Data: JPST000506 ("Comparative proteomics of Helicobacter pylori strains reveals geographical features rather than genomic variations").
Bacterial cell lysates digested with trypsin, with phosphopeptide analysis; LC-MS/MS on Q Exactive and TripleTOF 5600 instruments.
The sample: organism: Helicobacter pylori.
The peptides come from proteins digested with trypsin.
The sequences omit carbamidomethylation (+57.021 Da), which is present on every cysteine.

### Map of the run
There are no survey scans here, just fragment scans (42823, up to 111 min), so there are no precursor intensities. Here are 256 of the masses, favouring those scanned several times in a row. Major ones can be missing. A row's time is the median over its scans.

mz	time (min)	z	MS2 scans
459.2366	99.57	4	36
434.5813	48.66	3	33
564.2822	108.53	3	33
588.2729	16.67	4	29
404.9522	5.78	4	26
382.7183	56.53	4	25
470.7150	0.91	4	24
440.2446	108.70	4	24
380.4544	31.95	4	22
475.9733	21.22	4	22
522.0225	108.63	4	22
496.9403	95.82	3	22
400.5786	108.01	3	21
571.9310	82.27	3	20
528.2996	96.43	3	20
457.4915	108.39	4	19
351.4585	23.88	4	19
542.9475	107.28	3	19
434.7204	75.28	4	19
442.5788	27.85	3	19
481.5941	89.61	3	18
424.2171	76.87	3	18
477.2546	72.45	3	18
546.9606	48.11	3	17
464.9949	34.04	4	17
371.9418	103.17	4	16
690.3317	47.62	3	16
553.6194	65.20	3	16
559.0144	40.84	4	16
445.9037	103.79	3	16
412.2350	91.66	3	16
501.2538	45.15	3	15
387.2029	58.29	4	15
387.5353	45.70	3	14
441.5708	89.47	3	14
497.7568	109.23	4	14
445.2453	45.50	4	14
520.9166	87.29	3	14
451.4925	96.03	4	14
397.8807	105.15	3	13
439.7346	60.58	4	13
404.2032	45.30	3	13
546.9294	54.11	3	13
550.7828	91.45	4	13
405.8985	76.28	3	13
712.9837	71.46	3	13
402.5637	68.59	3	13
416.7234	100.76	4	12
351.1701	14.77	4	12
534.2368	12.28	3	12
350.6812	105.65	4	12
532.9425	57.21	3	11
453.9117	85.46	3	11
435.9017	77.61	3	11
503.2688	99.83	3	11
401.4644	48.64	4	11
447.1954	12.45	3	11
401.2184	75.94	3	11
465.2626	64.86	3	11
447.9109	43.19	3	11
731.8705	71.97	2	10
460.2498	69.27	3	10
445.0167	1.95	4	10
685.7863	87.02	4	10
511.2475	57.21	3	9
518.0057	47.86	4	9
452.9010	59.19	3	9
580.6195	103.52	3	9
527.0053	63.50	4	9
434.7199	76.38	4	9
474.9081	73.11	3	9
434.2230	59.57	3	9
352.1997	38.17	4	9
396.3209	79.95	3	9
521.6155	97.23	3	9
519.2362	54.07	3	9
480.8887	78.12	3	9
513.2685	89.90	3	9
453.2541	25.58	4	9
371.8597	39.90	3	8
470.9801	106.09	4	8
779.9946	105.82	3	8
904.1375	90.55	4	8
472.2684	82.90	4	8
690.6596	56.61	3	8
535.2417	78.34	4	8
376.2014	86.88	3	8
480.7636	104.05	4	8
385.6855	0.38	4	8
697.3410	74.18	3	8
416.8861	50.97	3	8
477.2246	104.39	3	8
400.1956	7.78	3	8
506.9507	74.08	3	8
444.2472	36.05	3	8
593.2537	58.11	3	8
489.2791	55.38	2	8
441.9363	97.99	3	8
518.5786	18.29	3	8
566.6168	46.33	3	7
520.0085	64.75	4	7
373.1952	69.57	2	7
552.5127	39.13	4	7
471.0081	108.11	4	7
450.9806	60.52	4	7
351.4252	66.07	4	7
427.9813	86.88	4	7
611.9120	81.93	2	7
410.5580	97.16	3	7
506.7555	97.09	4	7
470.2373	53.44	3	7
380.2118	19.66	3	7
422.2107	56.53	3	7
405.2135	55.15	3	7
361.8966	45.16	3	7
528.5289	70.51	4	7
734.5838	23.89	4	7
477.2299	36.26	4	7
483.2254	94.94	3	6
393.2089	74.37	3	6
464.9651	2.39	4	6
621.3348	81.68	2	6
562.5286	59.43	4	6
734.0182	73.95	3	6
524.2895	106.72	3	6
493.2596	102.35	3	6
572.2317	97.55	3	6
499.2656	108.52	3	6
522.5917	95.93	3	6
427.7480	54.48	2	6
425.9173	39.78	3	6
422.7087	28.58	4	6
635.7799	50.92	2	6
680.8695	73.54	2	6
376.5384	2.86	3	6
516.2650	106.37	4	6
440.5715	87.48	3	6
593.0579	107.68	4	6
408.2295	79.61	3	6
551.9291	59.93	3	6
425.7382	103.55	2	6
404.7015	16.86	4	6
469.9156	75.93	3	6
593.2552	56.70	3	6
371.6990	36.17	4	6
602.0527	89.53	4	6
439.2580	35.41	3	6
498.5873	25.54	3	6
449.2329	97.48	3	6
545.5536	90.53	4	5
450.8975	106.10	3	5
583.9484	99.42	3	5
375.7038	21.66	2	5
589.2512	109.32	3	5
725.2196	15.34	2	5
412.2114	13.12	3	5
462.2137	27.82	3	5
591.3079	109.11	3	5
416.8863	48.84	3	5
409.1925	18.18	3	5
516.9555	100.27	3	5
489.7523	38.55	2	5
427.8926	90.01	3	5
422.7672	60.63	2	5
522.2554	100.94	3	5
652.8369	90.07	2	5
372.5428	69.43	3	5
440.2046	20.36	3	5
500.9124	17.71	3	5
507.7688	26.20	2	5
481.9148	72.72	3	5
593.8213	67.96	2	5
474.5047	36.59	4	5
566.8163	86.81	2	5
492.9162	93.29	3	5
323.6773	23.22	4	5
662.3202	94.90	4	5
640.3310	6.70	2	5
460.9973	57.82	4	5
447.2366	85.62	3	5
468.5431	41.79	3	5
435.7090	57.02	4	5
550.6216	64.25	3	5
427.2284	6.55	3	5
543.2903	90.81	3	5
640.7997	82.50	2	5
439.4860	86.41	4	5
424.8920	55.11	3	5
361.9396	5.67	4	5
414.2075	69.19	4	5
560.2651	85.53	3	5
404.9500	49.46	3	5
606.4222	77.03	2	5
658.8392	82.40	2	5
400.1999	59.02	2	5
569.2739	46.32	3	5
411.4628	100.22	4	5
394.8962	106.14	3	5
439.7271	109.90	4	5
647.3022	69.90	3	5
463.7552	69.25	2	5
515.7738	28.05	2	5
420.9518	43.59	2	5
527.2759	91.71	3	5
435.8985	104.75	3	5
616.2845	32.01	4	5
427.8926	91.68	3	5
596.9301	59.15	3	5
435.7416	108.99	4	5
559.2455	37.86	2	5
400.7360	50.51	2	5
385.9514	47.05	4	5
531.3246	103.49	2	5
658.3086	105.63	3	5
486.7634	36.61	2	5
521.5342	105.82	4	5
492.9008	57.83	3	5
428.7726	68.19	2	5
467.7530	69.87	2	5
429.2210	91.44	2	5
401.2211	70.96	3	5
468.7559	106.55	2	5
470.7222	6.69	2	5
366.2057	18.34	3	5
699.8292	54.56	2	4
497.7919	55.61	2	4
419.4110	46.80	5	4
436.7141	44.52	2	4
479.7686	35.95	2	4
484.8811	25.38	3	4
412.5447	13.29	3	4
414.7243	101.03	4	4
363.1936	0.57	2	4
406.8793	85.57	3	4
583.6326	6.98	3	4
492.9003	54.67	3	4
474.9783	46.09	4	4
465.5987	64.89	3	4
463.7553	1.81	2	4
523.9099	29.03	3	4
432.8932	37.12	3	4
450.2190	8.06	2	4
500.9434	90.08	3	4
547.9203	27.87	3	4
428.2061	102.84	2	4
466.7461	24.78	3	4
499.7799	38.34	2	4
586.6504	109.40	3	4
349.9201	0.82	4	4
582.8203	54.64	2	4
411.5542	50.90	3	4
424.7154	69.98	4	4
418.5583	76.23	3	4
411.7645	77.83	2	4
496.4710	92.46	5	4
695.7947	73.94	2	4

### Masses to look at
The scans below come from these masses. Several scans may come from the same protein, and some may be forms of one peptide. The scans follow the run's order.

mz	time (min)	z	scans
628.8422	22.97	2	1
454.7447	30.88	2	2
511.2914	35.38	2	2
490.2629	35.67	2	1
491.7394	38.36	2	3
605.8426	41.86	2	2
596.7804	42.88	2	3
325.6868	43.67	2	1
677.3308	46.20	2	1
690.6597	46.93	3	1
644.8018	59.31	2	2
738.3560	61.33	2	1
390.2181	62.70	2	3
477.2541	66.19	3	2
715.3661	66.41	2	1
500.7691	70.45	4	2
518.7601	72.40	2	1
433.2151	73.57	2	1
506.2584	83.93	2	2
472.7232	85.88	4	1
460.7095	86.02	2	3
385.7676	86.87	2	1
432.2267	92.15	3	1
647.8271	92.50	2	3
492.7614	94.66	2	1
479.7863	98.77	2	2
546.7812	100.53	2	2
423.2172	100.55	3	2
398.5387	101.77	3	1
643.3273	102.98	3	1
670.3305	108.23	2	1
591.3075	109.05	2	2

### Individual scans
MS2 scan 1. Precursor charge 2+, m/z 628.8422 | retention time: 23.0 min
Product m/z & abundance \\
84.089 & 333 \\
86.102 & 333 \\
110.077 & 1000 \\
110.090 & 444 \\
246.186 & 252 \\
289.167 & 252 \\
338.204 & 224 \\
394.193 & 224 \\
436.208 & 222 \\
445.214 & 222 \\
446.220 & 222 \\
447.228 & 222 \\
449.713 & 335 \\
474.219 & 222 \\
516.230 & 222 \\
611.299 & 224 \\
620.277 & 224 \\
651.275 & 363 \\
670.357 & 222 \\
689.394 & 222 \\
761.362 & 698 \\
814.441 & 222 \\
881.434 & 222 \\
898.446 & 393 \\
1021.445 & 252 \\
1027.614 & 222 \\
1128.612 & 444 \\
Shortlist:
1. KTDELSSHLVK: 0.98
Fragment annotation: y2 at 246.186, y10 at 1128.612, b4 at 474.219, b7 at 761.362, b8 at 898.446, b8++ at 449.713, b8-NH3 at 881.434

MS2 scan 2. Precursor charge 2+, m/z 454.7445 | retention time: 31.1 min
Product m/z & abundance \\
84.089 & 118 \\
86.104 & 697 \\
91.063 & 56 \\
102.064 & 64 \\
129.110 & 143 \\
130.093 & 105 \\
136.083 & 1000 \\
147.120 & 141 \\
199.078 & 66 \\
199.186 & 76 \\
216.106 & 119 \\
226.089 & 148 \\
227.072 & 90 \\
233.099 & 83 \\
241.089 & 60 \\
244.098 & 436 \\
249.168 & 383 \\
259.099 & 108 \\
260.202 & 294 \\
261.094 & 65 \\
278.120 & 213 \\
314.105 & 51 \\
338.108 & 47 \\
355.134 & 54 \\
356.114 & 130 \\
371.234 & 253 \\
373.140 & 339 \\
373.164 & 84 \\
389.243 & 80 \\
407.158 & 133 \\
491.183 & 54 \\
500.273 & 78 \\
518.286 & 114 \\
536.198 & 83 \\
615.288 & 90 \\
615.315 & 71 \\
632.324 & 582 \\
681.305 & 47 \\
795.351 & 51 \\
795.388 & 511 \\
Shortlist:
1. QDYEIIK: 0.90
Fragment annotation: y2 at 260.202, b2 at 244.098, b3 at 407.158, b4 at 536.198, b2-H2O at 226.089, b2-NH3 at 227.072, a2 at 216.106
Probable second peptide in the scan: LYNEELK/2 at m/z 454.74, with y3 at 389.243, y4 at 518.286, y5 at 632.324, y6 at 795.388

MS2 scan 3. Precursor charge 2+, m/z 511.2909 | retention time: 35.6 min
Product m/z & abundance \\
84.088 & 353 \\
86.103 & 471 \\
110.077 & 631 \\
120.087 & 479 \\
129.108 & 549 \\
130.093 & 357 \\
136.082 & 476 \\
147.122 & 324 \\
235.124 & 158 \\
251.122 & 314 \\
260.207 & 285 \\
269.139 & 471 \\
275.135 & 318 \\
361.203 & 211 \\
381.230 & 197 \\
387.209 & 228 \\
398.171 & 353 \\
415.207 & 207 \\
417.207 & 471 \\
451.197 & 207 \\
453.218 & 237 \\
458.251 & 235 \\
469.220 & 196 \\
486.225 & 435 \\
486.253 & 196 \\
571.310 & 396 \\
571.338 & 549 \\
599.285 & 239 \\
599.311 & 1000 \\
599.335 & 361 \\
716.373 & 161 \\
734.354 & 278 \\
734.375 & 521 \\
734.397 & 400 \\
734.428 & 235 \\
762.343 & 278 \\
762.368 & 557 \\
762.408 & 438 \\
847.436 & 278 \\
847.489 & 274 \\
Shortlist:
1. EREALYLK: 0.99
Fragment annotation: b3 at 415.207, b4 at 486.225, b5 at 599.311, b6 at 762.368, b3-NH3 at 398.171, b4-NH3 at 469.220, a3 at 387.209, a6 at 734.375

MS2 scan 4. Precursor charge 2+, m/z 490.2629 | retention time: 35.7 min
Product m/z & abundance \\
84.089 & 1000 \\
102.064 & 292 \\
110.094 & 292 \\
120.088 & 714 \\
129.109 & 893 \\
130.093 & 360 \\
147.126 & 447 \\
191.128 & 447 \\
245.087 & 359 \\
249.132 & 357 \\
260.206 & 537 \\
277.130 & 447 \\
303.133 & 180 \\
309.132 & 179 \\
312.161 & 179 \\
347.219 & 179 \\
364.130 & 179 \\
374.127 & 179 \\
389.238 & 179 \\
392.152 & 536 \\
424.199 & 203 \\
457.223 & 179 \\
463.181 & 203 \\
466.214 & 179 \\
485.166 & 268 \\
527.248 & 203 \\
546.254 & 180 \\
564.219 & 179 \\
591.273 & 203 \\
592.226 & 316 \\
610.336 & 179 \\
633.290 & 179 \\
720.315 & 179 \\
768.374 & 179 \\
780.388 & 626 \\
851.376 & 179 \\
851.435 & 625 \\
Shortlist:
1. KAFEDELK: 0.99
Fragment annotation: y2 at 260.206, y3 at 389.238, y5 at 633.290, y6 at 780.388, y7 at 851.435, b3 at 347.219, b5 at 591.273, b6 at 720.315, int. EDE at 374.127, int. FED at 392.152, int. AFED at 463.181

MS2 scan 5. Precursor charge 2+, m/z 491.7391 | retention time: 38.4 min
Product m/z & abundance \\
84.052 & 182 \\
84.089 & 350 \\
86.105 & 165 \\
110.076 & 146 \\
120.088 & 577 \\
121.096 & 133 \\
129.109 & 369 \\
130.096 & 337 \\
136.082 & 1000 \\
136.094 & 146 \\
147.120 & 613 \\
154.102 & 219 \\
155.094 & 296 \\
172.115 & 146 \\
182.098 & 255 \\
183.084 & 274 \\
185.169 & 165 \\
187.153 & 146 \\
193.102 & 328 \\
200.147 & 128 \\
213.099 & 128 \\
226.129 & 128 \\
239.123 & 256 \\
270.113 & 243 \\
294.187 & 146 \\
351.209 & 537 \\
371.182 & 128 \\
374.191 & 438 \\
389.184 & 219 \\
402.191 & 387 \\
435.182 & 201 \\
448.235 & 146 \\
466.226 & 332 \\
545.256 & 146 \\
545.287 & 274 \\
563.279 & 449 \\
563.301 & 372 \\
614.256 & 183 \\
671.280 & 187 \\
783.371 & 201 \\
Shortlist:
1. QAGYPN(+0.98)GFK: 0.99
Fragment annotation: y2 at 294.187, y3 at 351.209, y4 at 466.226, y5 at 563.279, y7 at 783.371, b2-H2O at 182.098, b2-NH3 at 183.084, b3-H2O at 239.123, b4-H2O at 402.191, b6-H2O at 614.256, b7-H2O at 671.280, a2 at 172.115, int. PN(+0.98)G at 270.113, int. AGYP at 389.184

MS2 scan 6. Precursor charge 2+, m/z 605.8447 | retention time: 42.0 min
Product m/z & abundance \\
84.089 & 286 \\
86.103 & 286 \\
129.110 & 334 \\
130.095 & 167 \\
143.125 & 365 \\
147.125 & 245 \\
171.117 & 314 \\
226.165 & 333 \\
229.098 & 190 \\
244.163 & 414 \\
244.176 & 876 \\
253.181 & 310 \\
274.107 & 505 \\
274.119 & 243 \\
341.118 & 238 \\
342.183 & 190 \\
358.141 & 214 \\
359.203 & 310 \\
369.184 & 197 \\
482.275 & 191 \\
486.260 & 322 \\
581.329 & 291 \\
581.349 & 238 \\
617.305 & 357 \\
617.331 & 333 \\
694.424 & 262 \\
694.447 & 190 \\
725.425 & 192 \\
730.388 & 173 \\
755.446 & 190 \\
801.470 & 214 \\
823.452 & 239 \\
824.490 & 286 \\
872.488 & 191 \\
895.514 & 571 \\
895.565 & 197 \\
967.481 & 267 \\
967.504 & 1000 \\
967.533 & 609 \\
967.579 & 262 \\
Shortlist:
1. SGEIVLRPDPK: 0.99
Fragment annotation: y2 at 244.163, y3 at 359.203, y6 at 725.425, y7 at 824.490, b3 at 274.107, b5 at 486.260, b7 at 755.446, b9 at 967.533, b4-H2O at 369.184, b6-H2O at 581.329, int. LRPD at 482.275

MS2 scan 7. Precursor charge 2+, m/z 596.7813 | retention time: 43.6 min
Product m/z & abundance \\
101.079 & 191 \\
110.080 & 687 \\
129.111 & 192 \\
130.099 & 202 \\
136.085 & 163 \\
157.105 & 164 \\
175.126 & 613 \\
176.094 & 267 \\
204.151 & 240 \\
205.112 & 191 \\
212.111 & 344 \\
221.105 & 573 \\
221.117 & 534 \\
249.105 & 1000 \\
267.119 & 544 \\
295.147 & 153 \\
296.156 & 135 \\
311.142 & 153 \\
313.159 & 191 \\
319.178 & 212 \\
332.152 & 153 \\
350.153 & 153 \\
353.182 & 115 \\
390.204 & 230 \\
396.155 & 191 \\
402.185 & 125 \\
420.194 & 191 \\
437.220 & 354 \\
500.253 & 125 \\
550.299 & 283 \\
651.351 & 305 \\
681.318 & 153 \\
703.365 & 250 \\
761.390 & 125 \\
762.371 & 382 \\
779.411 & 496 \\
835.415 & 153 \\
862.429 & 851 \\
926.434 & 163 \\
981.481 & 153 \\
Shortlist:
1. EHM(+15.99)QTLFDR: 0.99
Fragment annotation: y1 at 175.126, y3 at 437.220, y4 at 550.299, y5 at 651.351, y6 at 779.411, y6++ at 390.204, y7 at 926.434, b2 at 267.119, y3-NH3 at 420.194, y6-H2O at 761.390, y6-NH3 at 762.371, b2-H2O at 249.105, b3-CH4SO at 350.153, imm R at 129.111

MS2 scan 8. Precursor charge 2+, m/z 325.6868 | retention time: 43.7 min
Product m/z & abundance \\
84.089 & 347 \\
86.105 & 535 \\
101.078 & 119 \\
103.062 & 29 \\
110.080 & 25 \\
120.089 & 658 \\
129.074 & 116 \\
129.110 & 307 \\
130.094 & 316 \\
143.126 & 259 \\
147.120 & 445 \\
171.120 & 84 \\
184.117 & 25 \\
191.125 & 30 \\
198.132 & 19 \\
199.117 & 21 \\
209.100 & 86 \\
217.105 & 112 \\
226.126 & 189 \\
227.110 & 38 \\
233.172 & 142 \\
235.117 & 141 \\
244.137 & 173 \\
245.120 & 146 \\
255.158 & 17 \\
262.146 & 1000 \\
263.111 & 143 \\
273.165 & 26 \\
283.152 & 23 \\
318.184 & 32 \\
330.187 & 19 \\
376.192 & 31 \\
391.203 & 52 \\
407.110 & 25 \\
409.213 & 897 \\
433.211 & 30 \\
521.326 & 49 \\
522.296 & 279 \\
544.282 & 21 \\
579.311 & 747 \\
Shortlist: no confident match

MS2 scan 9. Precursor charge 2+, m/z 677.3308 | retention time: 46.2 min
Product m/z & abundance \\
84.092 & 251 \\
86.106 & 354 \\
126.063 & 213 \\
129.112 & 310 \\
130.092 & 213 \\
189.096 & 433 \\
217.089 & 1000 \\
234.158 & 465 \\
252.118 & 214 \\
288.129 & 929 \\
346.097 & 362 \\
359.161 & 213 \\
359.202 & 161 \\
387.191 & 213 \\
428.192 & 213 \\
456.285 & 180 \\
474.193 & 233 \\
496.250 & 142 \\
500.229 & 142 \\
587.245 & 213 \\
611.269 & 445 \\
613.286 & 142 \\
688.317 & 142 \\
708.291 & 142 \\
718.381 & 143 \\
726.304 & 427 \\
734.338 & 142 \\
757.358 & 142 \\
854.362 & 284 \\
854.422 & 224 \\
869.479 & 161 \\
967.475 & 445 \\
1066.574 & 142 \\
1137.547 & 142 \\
Shortlist:
1. SEAVIKDDDFSK: 0.99
Fragment annotation: y4 at 496.250, y5 at 611.269, y6 at 726.304, y7 at 854.362, y8 at 967.475, y9 at 1066.574, y10 at 1137.547, b2 at 217.089, b3 at 288.129, b4 at 387.191, y1-NH3 at 130.092, y6-H2O at 708.291, a2 at 189.096, a4 at 359.202, int. DDD at 346.097, int. KDD at 359.161, int. VIKD at 456.285, int. KDDD at 474.193

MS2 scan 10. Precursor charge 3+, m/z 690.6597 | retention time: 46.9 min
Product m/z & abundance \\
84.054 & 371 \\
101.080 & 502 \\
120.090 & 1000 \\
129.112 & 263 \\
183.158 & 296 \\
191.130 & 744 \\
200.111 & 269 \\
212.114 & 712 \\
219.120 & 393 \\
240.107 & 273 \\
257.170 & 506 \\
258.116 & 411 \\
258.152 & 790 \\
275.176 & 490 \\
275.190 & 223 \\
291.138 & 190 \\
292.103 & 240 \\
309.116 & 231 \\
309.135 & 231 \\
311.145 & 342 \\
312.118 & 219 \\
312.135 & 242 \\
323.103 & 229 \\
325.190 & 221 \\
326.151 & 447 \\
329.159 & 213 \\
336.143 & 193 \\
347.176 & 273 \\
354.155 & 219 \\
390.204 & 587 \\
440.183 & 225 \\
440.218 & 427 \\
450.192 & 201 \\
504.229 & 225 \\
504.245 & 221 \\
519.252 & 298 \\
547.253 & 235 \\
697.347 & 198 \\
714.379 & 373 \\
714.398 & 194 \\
Shortlist:
1. AFQEAQQNNPNNPINN(+0.98)QK: 0.85
Fragment annotation: y2 at 275.176, y3 at 390.204, y4 at 504.245, y6 at 714.379, b2 at 219.120, b3 at 347.176, b5 at 547.253, y2-NH3 at 258.152, y6-NH3 at 697.347, b3-H2O at 329.159, int. NPI at 325.190, int. NNP at 326.151, int. PINN(+0.98) at 440.218

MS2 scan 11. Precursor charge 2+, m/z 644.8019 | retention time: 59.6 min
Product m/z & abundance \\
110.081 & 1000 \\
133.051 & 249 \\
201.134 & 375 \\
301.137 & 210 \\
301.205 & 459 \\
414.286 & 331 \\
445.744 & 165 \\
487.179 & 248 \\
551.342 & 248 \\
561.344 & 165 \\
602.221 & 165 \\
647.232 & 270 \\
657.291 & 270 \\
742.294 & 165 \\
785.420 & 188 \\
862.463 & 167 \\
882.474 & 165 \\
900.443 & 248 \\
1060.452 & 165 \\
Shortlist:
1. EVCDAYHLGPK: 0.99
Fragment annotation: y4 at 414.286, y5 at 551.342, y7 at 785.420, y8 at 900.443, y9 at 1060.452, y8-H2O at 882.474

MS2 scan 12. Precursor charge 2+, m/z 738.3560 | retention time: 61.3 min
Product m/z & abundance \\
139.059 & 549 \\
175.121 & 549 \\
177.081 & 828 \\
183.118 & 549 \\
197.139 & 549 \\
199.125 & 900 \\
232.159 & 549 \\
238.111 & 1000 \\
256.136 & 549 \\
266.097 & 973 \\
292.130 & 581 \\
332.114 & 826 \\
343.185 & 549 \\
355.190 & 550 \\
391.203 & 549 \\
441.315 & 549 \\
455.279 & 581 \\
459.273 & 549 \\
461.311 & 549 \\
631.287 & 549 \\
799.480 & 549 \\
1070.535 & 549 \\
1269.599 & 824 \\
Shortlist: unassigned

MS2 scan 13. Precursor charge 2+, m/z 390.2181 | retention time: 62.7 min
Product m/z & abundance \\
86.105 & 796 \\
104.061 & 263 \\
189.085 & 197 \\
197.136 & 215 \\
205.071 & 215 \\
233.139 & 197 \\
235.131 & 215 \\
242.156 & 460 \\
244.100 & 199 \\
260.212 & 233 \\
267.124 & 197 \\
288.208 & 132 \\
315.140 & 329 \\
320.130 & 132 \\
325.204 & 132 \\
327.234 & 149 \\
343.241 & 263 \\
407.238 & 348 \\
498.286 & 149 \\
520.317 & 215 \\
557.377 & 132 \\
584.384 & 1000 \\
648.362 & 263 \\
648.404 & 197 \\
Shortlist:
1. MGALM(+15.99)LK: 0.90
Fragment annotation: y3 at 407.238, y4 at 520.317, y6 at 648.362, y6-CH4SO at 584.384

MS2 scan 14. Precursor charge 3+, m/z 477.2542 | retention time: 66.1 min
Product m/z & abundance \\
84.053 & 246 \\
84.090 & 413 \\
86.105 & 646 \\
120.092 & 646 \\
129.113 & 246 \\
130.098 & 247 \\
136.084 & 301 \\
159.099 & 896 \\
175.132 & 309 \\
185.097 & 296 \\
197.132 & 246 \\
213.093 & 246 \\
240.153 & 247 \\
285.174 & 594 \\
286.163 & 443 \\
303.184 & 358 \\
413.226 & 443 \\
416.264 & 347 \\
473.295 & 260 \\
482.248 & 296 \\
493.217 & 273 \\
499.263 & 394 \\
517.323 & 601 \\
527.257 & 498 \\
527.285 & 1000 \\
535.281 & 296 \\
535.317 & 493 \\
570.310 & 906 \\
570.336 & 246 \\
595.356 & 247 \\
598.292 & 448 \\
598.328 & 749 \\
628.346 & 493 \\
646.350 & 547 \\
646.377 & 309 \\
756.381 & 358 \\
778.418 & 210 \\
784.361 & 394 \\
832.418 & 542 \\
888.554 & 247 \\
Shortlist:
1. RQQNAWETIQR: 0.99
Fragment annotation: y2 at 303.184, y3 at 416.264, y4 at 517.323, y5 at 646.350, y6 at 832.418, b2 at 285.174, b3 at 413.226, b4 at 527.257, b5 at 598.292, b6 at 784.361, y5-H2O at 628.346, a1 at 129.113, a5 at 570.310, a6 at 756.381

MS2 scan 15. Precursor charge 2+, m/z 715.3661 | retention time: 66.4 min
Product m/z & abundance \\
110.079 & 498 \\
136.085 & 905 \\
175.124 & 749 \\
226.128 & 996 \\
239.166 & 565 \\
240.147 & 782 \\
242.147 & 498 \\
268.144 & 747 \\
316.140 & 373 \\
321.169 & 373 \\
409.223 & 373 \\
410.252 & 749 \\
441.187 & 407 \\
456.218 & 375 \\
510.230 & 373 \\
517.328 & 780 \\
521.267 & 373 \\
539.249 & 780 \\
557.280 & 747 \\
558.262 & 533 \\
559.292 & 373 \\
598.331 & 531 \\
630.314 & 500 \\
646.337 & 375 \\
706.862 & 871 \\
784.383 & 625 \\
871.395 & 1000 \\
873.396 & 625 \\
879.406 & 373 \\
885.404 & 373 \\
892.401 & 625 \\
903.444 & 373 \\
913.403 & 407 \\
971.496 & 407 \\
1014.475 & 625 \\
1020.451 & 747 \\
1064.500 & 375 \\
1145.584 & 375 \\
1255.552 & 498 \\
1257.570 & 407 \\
Shortlist:
1. RQQNAWETIQR: 0.99
Fragment annotation: y1 at 175.124, y4 at 517.328, y5 at 646.337, y7 at 903.444, y9 at 1145.584, b6 at 784.383, b7 at 913.403, b8 at 1014.475, b2-NH3 at 268.144, b4-NH3 at 510.230, precursor-NH3++ at 706.862

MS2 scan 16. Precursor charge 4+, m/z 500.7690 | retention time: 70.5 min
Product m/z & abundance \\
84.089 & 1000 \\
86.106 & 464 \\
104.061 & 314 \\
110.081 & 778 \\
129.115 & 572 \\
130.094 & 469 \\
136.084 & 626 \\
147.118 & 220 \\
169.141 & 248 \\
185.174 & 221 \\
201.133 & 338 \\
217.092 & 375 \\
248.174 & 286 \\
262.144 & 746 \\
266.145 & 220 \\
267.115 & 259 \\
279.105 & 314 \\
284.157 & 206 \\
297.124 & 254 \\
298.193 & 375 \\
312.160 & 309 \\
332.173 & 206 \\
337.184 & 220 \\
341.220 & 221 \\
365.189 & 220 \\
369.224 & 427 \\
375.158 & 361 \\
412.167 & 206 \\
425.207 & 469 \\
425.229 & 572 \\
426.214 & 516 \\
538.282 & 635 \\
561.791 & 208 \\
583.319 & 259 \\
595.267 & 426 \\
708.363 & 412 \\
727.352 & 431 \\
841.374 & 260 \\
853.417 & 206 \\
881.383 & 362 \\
Shortlist:
1. KIVAYHESGHAVISEMTK: 0.60
Fragment annotation: y1 at 147.118, y5 at 595.267, y6 at 708.363, b10++ at 561.791

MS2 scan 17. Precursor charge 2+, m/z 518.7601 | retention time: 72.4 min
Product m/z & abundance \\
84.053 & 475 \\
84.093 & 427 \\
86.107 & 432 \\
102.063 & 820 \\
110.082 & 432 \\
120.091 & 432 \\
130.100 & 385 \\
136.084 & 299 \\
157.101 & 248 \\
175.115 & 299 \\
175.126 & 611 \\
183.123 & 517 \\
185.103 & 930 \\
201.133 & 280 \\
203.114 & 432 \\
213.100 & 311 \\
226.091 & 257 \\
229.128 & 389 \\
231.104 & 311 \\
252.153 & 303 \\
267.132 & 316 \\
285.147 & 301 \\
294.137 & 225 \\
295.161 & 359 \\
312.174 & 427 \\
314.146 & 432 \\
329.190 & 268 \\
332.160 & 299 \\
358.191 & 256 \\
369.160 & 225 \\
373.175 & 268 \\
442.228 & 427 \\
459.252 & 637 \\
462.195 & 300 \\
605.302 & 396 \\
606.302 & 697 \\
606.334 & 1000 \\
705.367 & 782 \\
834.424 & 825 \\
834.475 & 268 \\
Shortlist:
1. TTEVFFHR: 0.99
Fragment annotation: y1 at 175.115, y2 at 312.174, y3 at 459.252, y4 at 606.302, y5 at 705.367, y6 at 834.424, y3-NH3 at 442.228

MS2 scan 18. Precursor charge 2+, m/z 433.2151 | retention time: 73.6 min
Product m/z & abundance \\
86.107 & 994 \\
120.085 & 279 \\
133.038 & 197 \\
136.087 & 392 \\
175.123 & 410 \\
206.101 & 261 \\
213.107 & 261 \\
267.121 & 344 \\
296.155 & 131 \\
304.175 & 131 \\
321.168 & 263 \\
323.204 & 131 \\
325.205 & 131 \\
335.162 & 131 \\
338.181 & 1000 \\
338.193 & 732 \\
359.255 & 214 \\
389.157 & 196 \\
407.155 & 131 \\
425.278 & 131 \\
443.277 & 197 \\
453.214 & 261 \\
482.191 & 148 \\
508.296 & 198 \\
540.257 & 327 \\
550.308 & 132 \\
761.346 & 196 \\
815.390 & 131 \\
Shortlist:
1. (-17.03)-QTLSDYR: 0.99
Fragment annotation: y1 at 175.123, y2 at 338.181, y3 at 453.214, y4 at 540.257, y2-NH3 at 321.168

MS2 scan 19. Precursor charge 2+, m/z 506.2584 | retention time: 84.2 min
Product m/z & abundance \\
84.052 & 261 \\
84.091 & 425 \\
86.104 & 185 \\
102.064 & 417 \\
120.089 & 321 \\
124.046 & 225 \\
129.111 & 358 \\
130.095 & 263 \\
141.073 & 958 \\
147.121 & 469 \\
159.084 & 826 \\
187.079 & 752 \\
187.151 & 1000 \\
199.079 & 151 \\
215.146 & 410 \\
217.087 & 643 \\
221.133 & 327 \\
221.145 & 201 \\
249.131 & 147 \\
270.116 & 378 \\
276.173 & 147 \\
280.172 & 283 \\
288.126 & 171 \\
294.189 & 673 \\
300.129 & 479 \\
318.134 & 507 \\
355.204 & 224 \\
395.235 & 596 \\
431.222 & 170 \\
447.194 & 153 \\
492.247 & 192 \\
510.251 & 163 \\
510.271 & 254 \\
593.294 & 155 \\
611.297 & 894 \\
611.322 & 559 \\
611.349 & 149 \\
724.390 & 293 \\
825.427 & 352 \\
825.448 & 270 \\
Shortlist:
1. GETLTDTFK: 0.99
Fragment annotation: y2 at 294.189, y3 at 395.235, y4 at 510.251, y5 at 611.297, y6 at 724.390, y7 at 825.427, b2 at 187.079, b3 at 288.126, y2-H2O at 276.173, y4-H2O at 492.247, y5-H2O at 593.294, b3-H2O at 270.116, a2 at 159.084, int. TDT at 318.134, int. TLTD at 431.222

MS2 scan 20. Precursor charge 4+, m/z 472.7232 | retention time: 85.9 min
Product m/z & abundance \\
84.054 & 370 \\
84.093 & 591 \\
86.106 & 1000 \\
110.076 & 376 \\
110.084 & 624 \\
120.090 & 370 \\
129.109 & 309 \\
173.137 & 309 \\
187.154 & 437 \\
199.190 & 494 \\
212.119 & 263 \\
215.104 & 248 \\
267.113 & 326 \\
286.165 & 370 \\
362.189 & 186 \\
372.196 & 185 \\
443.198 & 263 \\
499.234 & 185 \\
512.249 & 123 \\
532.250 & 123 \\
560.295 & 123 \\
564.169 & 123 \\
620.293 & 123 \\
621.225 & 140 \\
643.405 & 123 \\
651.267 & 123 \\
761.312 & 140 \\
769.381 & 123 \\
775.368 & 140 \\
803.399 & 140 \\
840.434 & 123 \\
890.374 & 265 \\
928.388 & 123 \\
Shortlist: no confident match

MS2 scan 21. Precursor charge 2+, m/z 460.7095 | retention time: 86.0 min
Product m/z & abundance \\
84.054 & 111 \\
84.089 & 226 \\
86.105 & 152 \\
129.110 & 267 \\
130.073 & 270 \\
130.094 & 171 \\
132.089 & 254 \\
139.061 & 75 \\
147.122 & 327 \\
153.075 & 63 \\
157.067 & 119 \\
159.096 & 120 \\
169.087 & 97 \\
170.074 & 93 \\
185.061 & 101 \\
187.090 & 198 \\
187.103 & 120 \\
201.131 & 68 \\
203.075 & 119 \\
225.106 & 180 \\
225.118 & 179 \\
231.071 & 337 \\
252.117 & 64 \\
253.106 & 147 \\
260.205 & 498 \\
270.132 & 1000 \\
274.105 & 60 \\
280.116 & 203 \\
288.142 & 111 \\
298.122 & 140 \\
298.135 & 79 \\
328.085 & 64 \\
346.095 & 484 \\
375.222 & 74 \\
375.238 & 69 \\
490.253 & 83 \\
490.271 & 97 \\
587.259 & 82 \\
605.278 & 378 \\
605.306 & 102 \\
Shortlist:
1. EWDDDLK: 0.99
Fragment annotation: y2 at 260.205, y3 at 375.222, y4 at 490.253, y5 at 605.278, y5-H2O at 587.259, b2-H2O at 298.122, a2 at 288.142

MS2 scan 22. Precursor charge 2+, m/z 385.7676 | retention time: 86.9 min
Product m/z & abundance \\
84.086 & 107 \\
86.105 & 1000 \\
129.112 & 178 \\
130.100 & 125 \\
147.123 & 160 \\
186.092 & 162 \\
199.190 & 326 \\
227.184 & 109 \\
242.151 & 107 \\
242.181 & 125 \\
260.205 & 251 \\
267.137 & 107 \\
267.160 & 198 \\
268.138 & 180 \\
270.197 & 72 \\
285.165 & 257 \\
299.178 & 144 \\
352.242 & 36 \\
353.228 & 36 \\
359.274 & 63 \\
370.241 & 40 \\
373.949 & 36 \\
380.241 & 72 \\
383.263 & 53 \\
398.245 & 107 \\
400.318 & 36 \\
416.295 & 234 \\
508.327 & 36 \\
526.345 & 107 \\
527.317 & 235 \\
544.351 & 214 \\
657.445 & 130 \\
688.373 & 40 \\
Shortlist:
1. LLQGVLK: 0.95
Fragment annotation: y2 at 260.205, y3 at 359.274, y4 at 416.295, y5 at 544.351, y6 at 657.445, b2 at 227.184, y5-NH3 at 527.317, a2 at 199.190, int. QGV at 285.165, int. LQG at 299.178, int. LQGV at 398.245

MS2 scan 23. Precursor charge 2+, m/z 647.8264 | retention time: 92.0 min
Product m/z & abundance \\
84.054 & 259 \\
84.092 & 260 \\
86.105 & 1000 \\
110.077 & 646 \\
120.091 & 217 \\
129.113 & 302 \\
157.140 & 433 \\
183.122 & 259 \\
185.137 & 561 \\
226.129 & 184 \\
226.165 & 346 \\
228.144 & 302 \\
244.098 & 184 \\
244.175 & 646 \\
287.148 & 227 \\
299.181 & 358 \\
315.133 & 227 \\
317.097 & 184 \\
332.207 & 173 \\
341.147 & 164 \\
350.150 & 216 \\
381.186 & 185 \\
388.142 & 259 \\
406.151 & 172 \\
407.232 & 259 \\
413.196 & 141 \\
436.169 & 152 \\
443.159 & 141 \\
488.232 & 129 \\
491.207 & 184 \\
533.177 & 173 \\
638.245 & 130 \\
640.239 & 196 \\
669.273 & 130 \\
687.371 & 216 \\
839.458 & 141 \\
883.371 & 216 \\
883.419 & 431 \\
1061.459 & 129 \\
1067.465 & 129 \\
Shortlist:
1. AINLASSCAYPK: 0.90
Fragment annotation: y2 at 244.175, y3 at 407.232, y8 at 883.419, b3 at 299.181, a2 at 157.140

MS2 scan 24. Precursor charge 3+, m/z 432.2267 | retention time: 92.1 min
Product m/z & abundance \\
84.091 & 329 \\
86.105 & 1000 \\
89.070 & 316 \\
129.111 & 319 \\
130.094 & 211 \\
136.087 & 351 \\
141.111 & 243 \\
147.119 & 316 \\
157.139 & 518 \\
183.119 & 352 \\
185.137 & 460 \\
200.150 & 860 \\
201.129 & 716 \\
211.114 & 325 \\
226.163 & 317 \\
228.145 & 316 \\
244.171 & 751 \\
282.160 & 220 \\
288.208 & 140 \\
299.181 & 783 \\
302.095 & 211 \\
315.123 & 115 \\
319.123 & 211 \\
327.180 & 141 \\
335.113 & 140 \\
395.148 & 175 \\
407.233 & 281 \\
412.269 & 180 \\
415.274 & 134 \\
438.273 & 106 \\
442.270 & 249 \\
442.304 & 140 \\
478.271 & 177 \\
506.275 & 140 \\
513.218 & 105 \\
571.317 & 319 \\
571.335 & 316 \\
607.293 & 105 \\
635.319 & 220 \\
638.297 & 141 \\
The same neutral mass as scan 23, in a different charge state and at about the same time. Shared peaks include scan 23's b3, y2 and y3.
Shortlist:
1. AINLASSCAYPK: 0.99
Fragment annotation: y1 at 147.119, y2 at 244.171, y3 at 407.233, y4 at 478.271, y5 at 638.297, b2 at 185.137, b3 at 299.181, b4 at 412.269, y2-H2O at 226.163, b3-NH3 at 282.160, a2 at 157.139, int. SSC at 335.113, int. CAY at 395.148

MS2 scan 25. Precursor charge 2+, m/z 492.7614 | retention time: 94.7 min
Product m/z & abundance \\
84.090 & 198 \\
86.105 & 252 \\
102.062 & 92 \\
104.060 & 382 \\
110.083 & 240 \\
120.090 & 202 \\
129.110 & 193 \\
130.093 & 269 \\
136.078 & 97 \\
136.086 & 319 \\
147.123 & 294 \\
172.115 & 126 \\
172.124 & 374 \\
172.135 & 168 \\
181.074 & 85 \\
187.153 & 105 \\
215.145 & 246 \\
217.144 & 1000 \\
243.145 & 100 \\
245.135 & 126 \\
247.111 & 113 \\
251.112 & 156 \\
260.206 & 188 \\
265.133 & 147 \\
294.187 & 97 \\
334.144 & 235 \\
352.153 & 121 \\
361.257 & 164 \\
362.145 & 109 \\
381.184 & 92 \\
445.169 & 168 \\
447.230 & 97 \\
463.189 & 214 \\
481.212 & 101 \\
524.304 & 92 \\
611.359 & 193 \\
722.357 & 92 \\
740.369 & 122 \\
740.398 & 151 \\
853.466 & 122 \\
Shortlist:
1. MLESYTLK: 0.99
Fragment annotation: y2 at 260.206, y3 at 361.257, y4 at 524.304, y5 at 611.359, y6 at 740.369, y7 at 853.466, b2 at 245.135, y1-NH3 at 130.093, y6-H2O at 722.357, a2 at 217.144, int. SYT-H2O at 334.144, int. SYT at 352.153, imm Y at 136.078

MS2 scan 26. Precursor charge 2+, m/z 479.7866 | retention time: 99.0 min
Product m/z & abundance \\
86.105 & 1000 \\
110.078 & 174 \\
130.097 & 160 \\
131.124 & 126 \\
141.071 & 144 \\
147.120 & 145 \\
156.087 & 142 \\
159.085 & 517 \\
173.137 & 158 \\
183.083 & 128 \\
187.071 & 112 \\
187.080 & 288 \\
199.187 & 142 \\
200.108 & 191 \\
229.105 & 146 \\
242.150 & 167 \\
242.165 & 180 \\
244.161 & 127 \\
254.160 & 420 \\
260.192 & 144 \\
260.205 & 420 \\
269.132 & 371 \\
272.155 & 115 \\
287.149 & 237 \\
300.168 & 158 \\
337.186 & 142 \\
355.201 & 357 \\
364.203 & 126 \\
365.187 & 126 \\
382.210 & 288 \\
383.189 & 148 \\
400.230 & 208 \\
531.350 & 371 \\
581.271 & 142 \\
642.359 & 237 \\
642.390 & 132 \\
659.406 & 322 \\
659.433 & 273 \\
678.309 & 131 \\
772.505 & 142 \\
Shortlist:
1. DALQASIIK: 0.90
Fragment annotation: y2 at 260.192, y5 at 531.350, y6 at 659.406, y7 at 772.505, b2 at 187.071, y6-NH3 at 642.390, a3 at 272.155

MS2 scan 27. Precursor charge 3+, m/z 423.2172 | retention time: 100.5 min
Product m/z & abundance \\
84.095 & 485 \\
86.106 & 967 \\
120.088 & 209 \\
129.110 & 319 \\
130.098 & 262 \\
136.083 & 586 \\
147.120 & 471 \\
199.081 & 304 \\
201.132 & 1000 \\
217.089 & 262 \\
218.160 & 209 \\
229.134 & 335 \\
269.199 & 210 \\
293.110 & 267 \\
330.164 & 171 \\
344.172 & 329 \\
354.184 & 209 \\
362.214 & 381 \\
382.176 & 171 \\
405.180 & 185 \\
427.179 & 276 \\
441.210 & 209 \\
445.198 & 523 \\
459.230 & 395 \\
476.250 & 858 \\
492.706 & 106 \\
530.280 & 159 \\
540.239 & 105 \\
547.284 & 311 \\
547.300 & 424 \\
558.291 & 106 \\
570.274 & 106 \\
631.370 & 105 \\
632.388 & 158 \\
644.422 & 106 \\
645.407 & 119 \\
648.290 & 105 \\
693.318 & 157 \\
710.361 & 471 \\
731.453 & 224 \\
Shortlist:
1. DIDTLYANSGAK: 0.90
Fragment annotation: y1 at 147.120, y2 at 218.160, y4 at 362.214, y5 at 476.250, y6 at 547.284, y7 at 710.361, b4 at 445.198, b5 at 558.291, y5-NH3 at 459.230, y6-NH3 at 530.280, y7-NH3 at 693.318, b4-H2O at 427.179, a2 at 201.132

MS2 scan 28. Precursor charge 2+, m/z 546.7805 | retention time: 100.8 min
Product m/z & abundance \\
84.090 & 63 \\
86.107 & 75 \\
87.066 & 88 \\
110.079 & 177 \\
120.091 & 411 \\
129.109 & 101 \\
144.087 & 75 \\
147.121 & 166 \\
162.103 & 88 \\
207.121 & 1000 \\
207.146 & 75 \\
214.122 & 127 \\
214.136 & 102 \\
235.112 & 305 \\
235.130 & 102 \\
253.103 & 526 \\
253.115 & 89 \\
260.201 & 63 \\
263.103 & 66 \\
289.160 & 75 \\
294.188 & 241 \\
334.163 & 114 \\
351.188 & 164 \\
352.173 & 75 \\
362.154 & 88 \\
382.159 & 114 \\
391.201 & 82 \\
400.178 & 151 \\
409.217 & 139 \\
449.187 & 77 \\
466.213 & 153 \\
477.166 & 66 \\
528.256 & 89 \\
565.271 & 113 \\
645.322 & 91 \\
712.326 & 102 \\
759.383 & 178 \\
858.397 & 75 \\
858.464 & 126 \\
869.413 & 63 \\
Shortlist:
1. SFVNVHDFK: 0.99
Fragment annotation: y2 at 294.188, y3 at 409.217, y5 at 645.322, y6 at 759.383, y7 at 858.464, b2 at 235.112, b3 at 334.163, b7++ at 400.178, y3-H2O at 391.201, y4-H2O at 528.256, a2 at 207.121, int. NVHD at 466.213

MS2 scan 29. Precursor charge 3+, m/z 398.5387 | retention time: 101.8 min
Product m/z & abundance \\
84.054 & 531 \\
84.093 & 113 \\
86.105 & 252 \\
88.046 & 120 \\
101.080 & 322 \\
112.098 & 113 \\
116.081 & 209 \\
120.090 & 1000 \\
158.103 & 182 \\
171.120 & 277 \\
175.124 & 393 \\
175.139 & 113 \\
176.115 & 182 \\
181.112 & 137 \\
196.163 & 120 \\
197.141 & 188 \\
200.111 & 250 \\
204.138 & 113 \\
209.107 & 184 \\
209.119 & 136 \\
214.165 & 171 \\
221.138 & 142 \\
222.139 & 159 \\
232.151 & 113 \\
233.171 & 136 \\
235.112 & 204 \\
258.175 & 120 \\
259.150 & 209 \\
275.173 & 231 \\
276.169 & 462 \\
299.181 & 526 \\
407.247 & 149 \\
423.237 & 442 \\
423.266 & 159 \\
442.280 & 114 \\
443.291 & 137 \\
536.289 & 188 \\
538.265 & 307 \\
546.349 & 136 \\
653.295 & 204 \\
Shortlist:
1. VAQIEDDFTR: 0.99
Fragment annotation: y1 at 175.124, y2 at 276.169, y3 at 423.237, y4 at 538.265, y5 at 653.295, b2 at 171.120, b3 at 299.181, y2-NH3 at 259.150

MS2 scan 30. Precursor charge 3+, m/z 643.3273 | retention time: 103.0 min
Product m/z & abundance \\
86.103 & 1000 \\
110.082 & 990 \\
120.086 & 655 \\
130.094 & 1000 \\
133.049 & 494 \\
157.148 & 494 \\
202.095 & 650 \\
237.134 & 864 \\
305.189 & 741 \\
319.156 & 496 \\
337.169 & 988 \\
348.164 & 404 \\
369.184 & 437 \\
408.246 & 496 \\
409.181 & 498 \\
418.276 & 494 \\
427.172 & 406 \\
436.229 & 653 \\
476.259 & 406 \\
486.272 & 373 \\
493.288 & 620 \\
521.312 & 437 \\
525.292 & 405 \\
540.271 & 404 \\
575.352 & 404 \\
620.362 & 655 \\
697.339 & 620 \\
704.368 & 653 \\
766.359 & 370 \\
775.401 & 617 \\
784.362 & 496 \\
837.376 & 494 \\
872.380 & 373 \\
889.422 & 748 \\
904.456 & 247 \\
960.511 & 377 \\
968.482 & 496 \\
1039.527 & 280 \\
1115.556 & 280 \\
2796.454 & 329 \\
Shortlist:
1. ALAQHVFNSANAGNDLSAK: 0.90
Fragment annotation: y3 at 305.189, y4 at 418.276, y7 at 704.368, y8 at 775.401, y9 at 889.422, y10 at 960.511, b6 at 620.362, b9 at 968.482, b10 at 1039.527, y9-NH3 at 872.380, y9-H2O++ at 436.229, b9-NH3++ at 476.259, int. AQH at 337.169

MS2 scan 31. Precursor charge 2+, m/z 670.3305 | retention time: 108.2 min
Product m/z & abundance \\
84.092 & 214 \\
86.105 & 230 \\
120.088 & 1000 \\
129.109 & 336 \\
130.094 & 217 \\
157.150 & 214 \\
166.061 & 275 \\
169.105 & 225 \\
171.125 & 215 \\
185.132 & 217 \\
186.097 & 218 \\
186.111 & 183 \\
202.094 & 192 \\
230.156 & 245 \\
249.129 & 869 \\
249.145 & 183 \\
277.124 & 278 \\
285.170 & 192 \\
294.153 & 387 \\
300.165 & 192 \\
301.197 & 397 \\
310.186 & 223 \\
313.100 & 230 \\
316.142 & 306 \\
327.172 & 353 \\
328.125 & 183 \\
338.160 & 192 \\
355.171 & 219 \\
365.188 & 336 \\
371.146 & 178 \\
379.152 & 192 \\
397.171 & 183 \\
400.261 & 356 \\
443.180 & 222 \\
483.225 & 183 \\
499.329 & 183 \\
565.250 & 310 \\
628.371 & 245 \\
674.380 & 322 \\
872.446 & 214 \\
Shortlist:
1. FESNGLEVVAM(+15.99)K: 0.90
Fragment annotation: y2 at 294.153, y3 at 365.188, b2 at 277.124, y4-CH4SO at 400.261, y5-CH4SO at 499.329, y6-CH4SO at 628.371, y6-H2O at 674.380, y6-NH3++ at 338.160, a2 at 249.129

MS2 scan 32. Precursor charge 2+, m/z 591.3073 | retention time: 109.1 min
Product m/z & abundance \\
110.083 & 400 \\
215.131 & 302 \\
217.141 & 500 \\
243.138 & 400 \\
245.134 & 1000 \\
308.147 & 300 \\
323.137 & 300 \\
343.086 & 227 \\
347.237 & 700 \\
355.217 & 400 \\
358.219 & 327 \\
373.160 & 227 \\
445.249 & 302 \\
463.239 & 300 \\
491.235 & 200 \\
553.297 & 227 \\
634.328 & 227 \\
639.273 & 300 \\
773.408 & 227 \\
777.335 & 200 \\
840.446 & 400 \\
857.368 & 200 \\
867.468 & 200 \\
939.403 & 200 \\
Shortlist: unidentified

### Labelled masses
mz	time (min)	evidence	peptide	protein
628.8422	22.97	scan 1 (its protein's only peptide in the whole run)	KTDELSSHLVK	fliH (rests on one peptide)
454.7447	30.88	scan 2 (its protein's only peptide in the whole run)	QDYEIIK	DNA methylase (A0A3G1LWU6) (rests on one peptide)
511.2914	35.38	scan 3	EREALYLK	ABC transporter substrate-binding protein (A0A7K1NYG6)
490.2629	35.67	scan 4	KAFEDELK	tsf
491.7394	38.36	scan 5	QAGYPN(+0.98)GFK	ABC transporter substrate-binding protein (A0A7K1NYG6)
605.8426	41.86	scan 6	SGEIVLRPDPK	a variant or close relative of hpaA
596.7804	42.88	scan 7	EHM(+15.99)QTLFDR	hemN
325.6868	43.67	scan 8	not assigned	-
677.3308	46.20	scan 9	SEAVIKDDDFSK	Lytic transglycosylase domain-containing protein (A0ABD7CCZ3)
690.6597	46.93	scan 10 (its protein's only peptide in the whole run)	AFQEAQQNNPNNPINN(+0.98)QK	aroQ (rests on one peptide)
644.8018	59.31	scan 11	EVCDAYHLGPK	flgR
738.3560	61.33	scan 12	not assigned	-
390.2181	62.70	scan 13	MGALM(+15.99)LK	plsX
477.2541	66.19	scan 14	RQQNAWETIQR	Beta-alanine synthetase (A0A238GVM6)
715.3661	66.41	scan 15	RQQNAWETIQR	Beta-alanine synthetase (A0A238GVM6)
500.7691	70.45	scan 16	KIVAYHESGHAVISEMTK (uncertain)	ftsH, if the peptide is right
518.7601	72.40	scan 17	TTEVFFHR	queA
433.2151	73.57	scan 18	(-17.03)-QTLSDYR	ftsH
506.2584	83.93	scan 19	GETLTDTFK	pyrB
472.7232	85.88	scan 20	not assigned	-
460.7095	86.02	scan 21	EWDDDLK	a variant or close relative of tsf
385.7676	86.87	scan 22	LLQGVLK	Phospho-2-dehydro-3-deoxyheptonate aldolase (A0A7Z6X8V5)
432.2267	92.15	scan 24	AINLASSCAYPK	fcl
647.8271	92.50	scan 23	AINLASSCAYPK	fcl
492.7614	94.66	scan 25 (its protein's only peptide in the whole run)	MLESYTLK	Uncharacterized protein HP0394 (Q9ZIQ7) (rests on one peptide)
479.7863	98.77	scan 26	DALQASIIK	Uncharacterized protein (A0A438Y1N4)
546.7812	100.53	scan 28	SFVNVHDFK	a variant or close relative of fucTa
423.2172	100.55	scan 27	DIDTLYANSGAK	vacA
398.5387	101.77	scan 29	VAQIEDDFTR	motA
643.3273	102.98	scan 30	ALAQHVFNSANAGNDLSAK	alpB
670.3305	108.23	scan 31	FESNGLEVVAM(+15.99)K	ndk
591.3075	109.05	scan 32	not assigned	-

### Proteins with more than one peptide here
- Scans 3 and 5: 2 peptides of ABC transporter substrate-binding protein (F7218_00975, A0A7K1NYG6). These scans cover residues 382-390 and 495-502 of its 549 residues.
- Scans 4 and 21: 2 peptides of Elongation factor Ts (tsf, A0AAE7P6B7) or of its close relatives.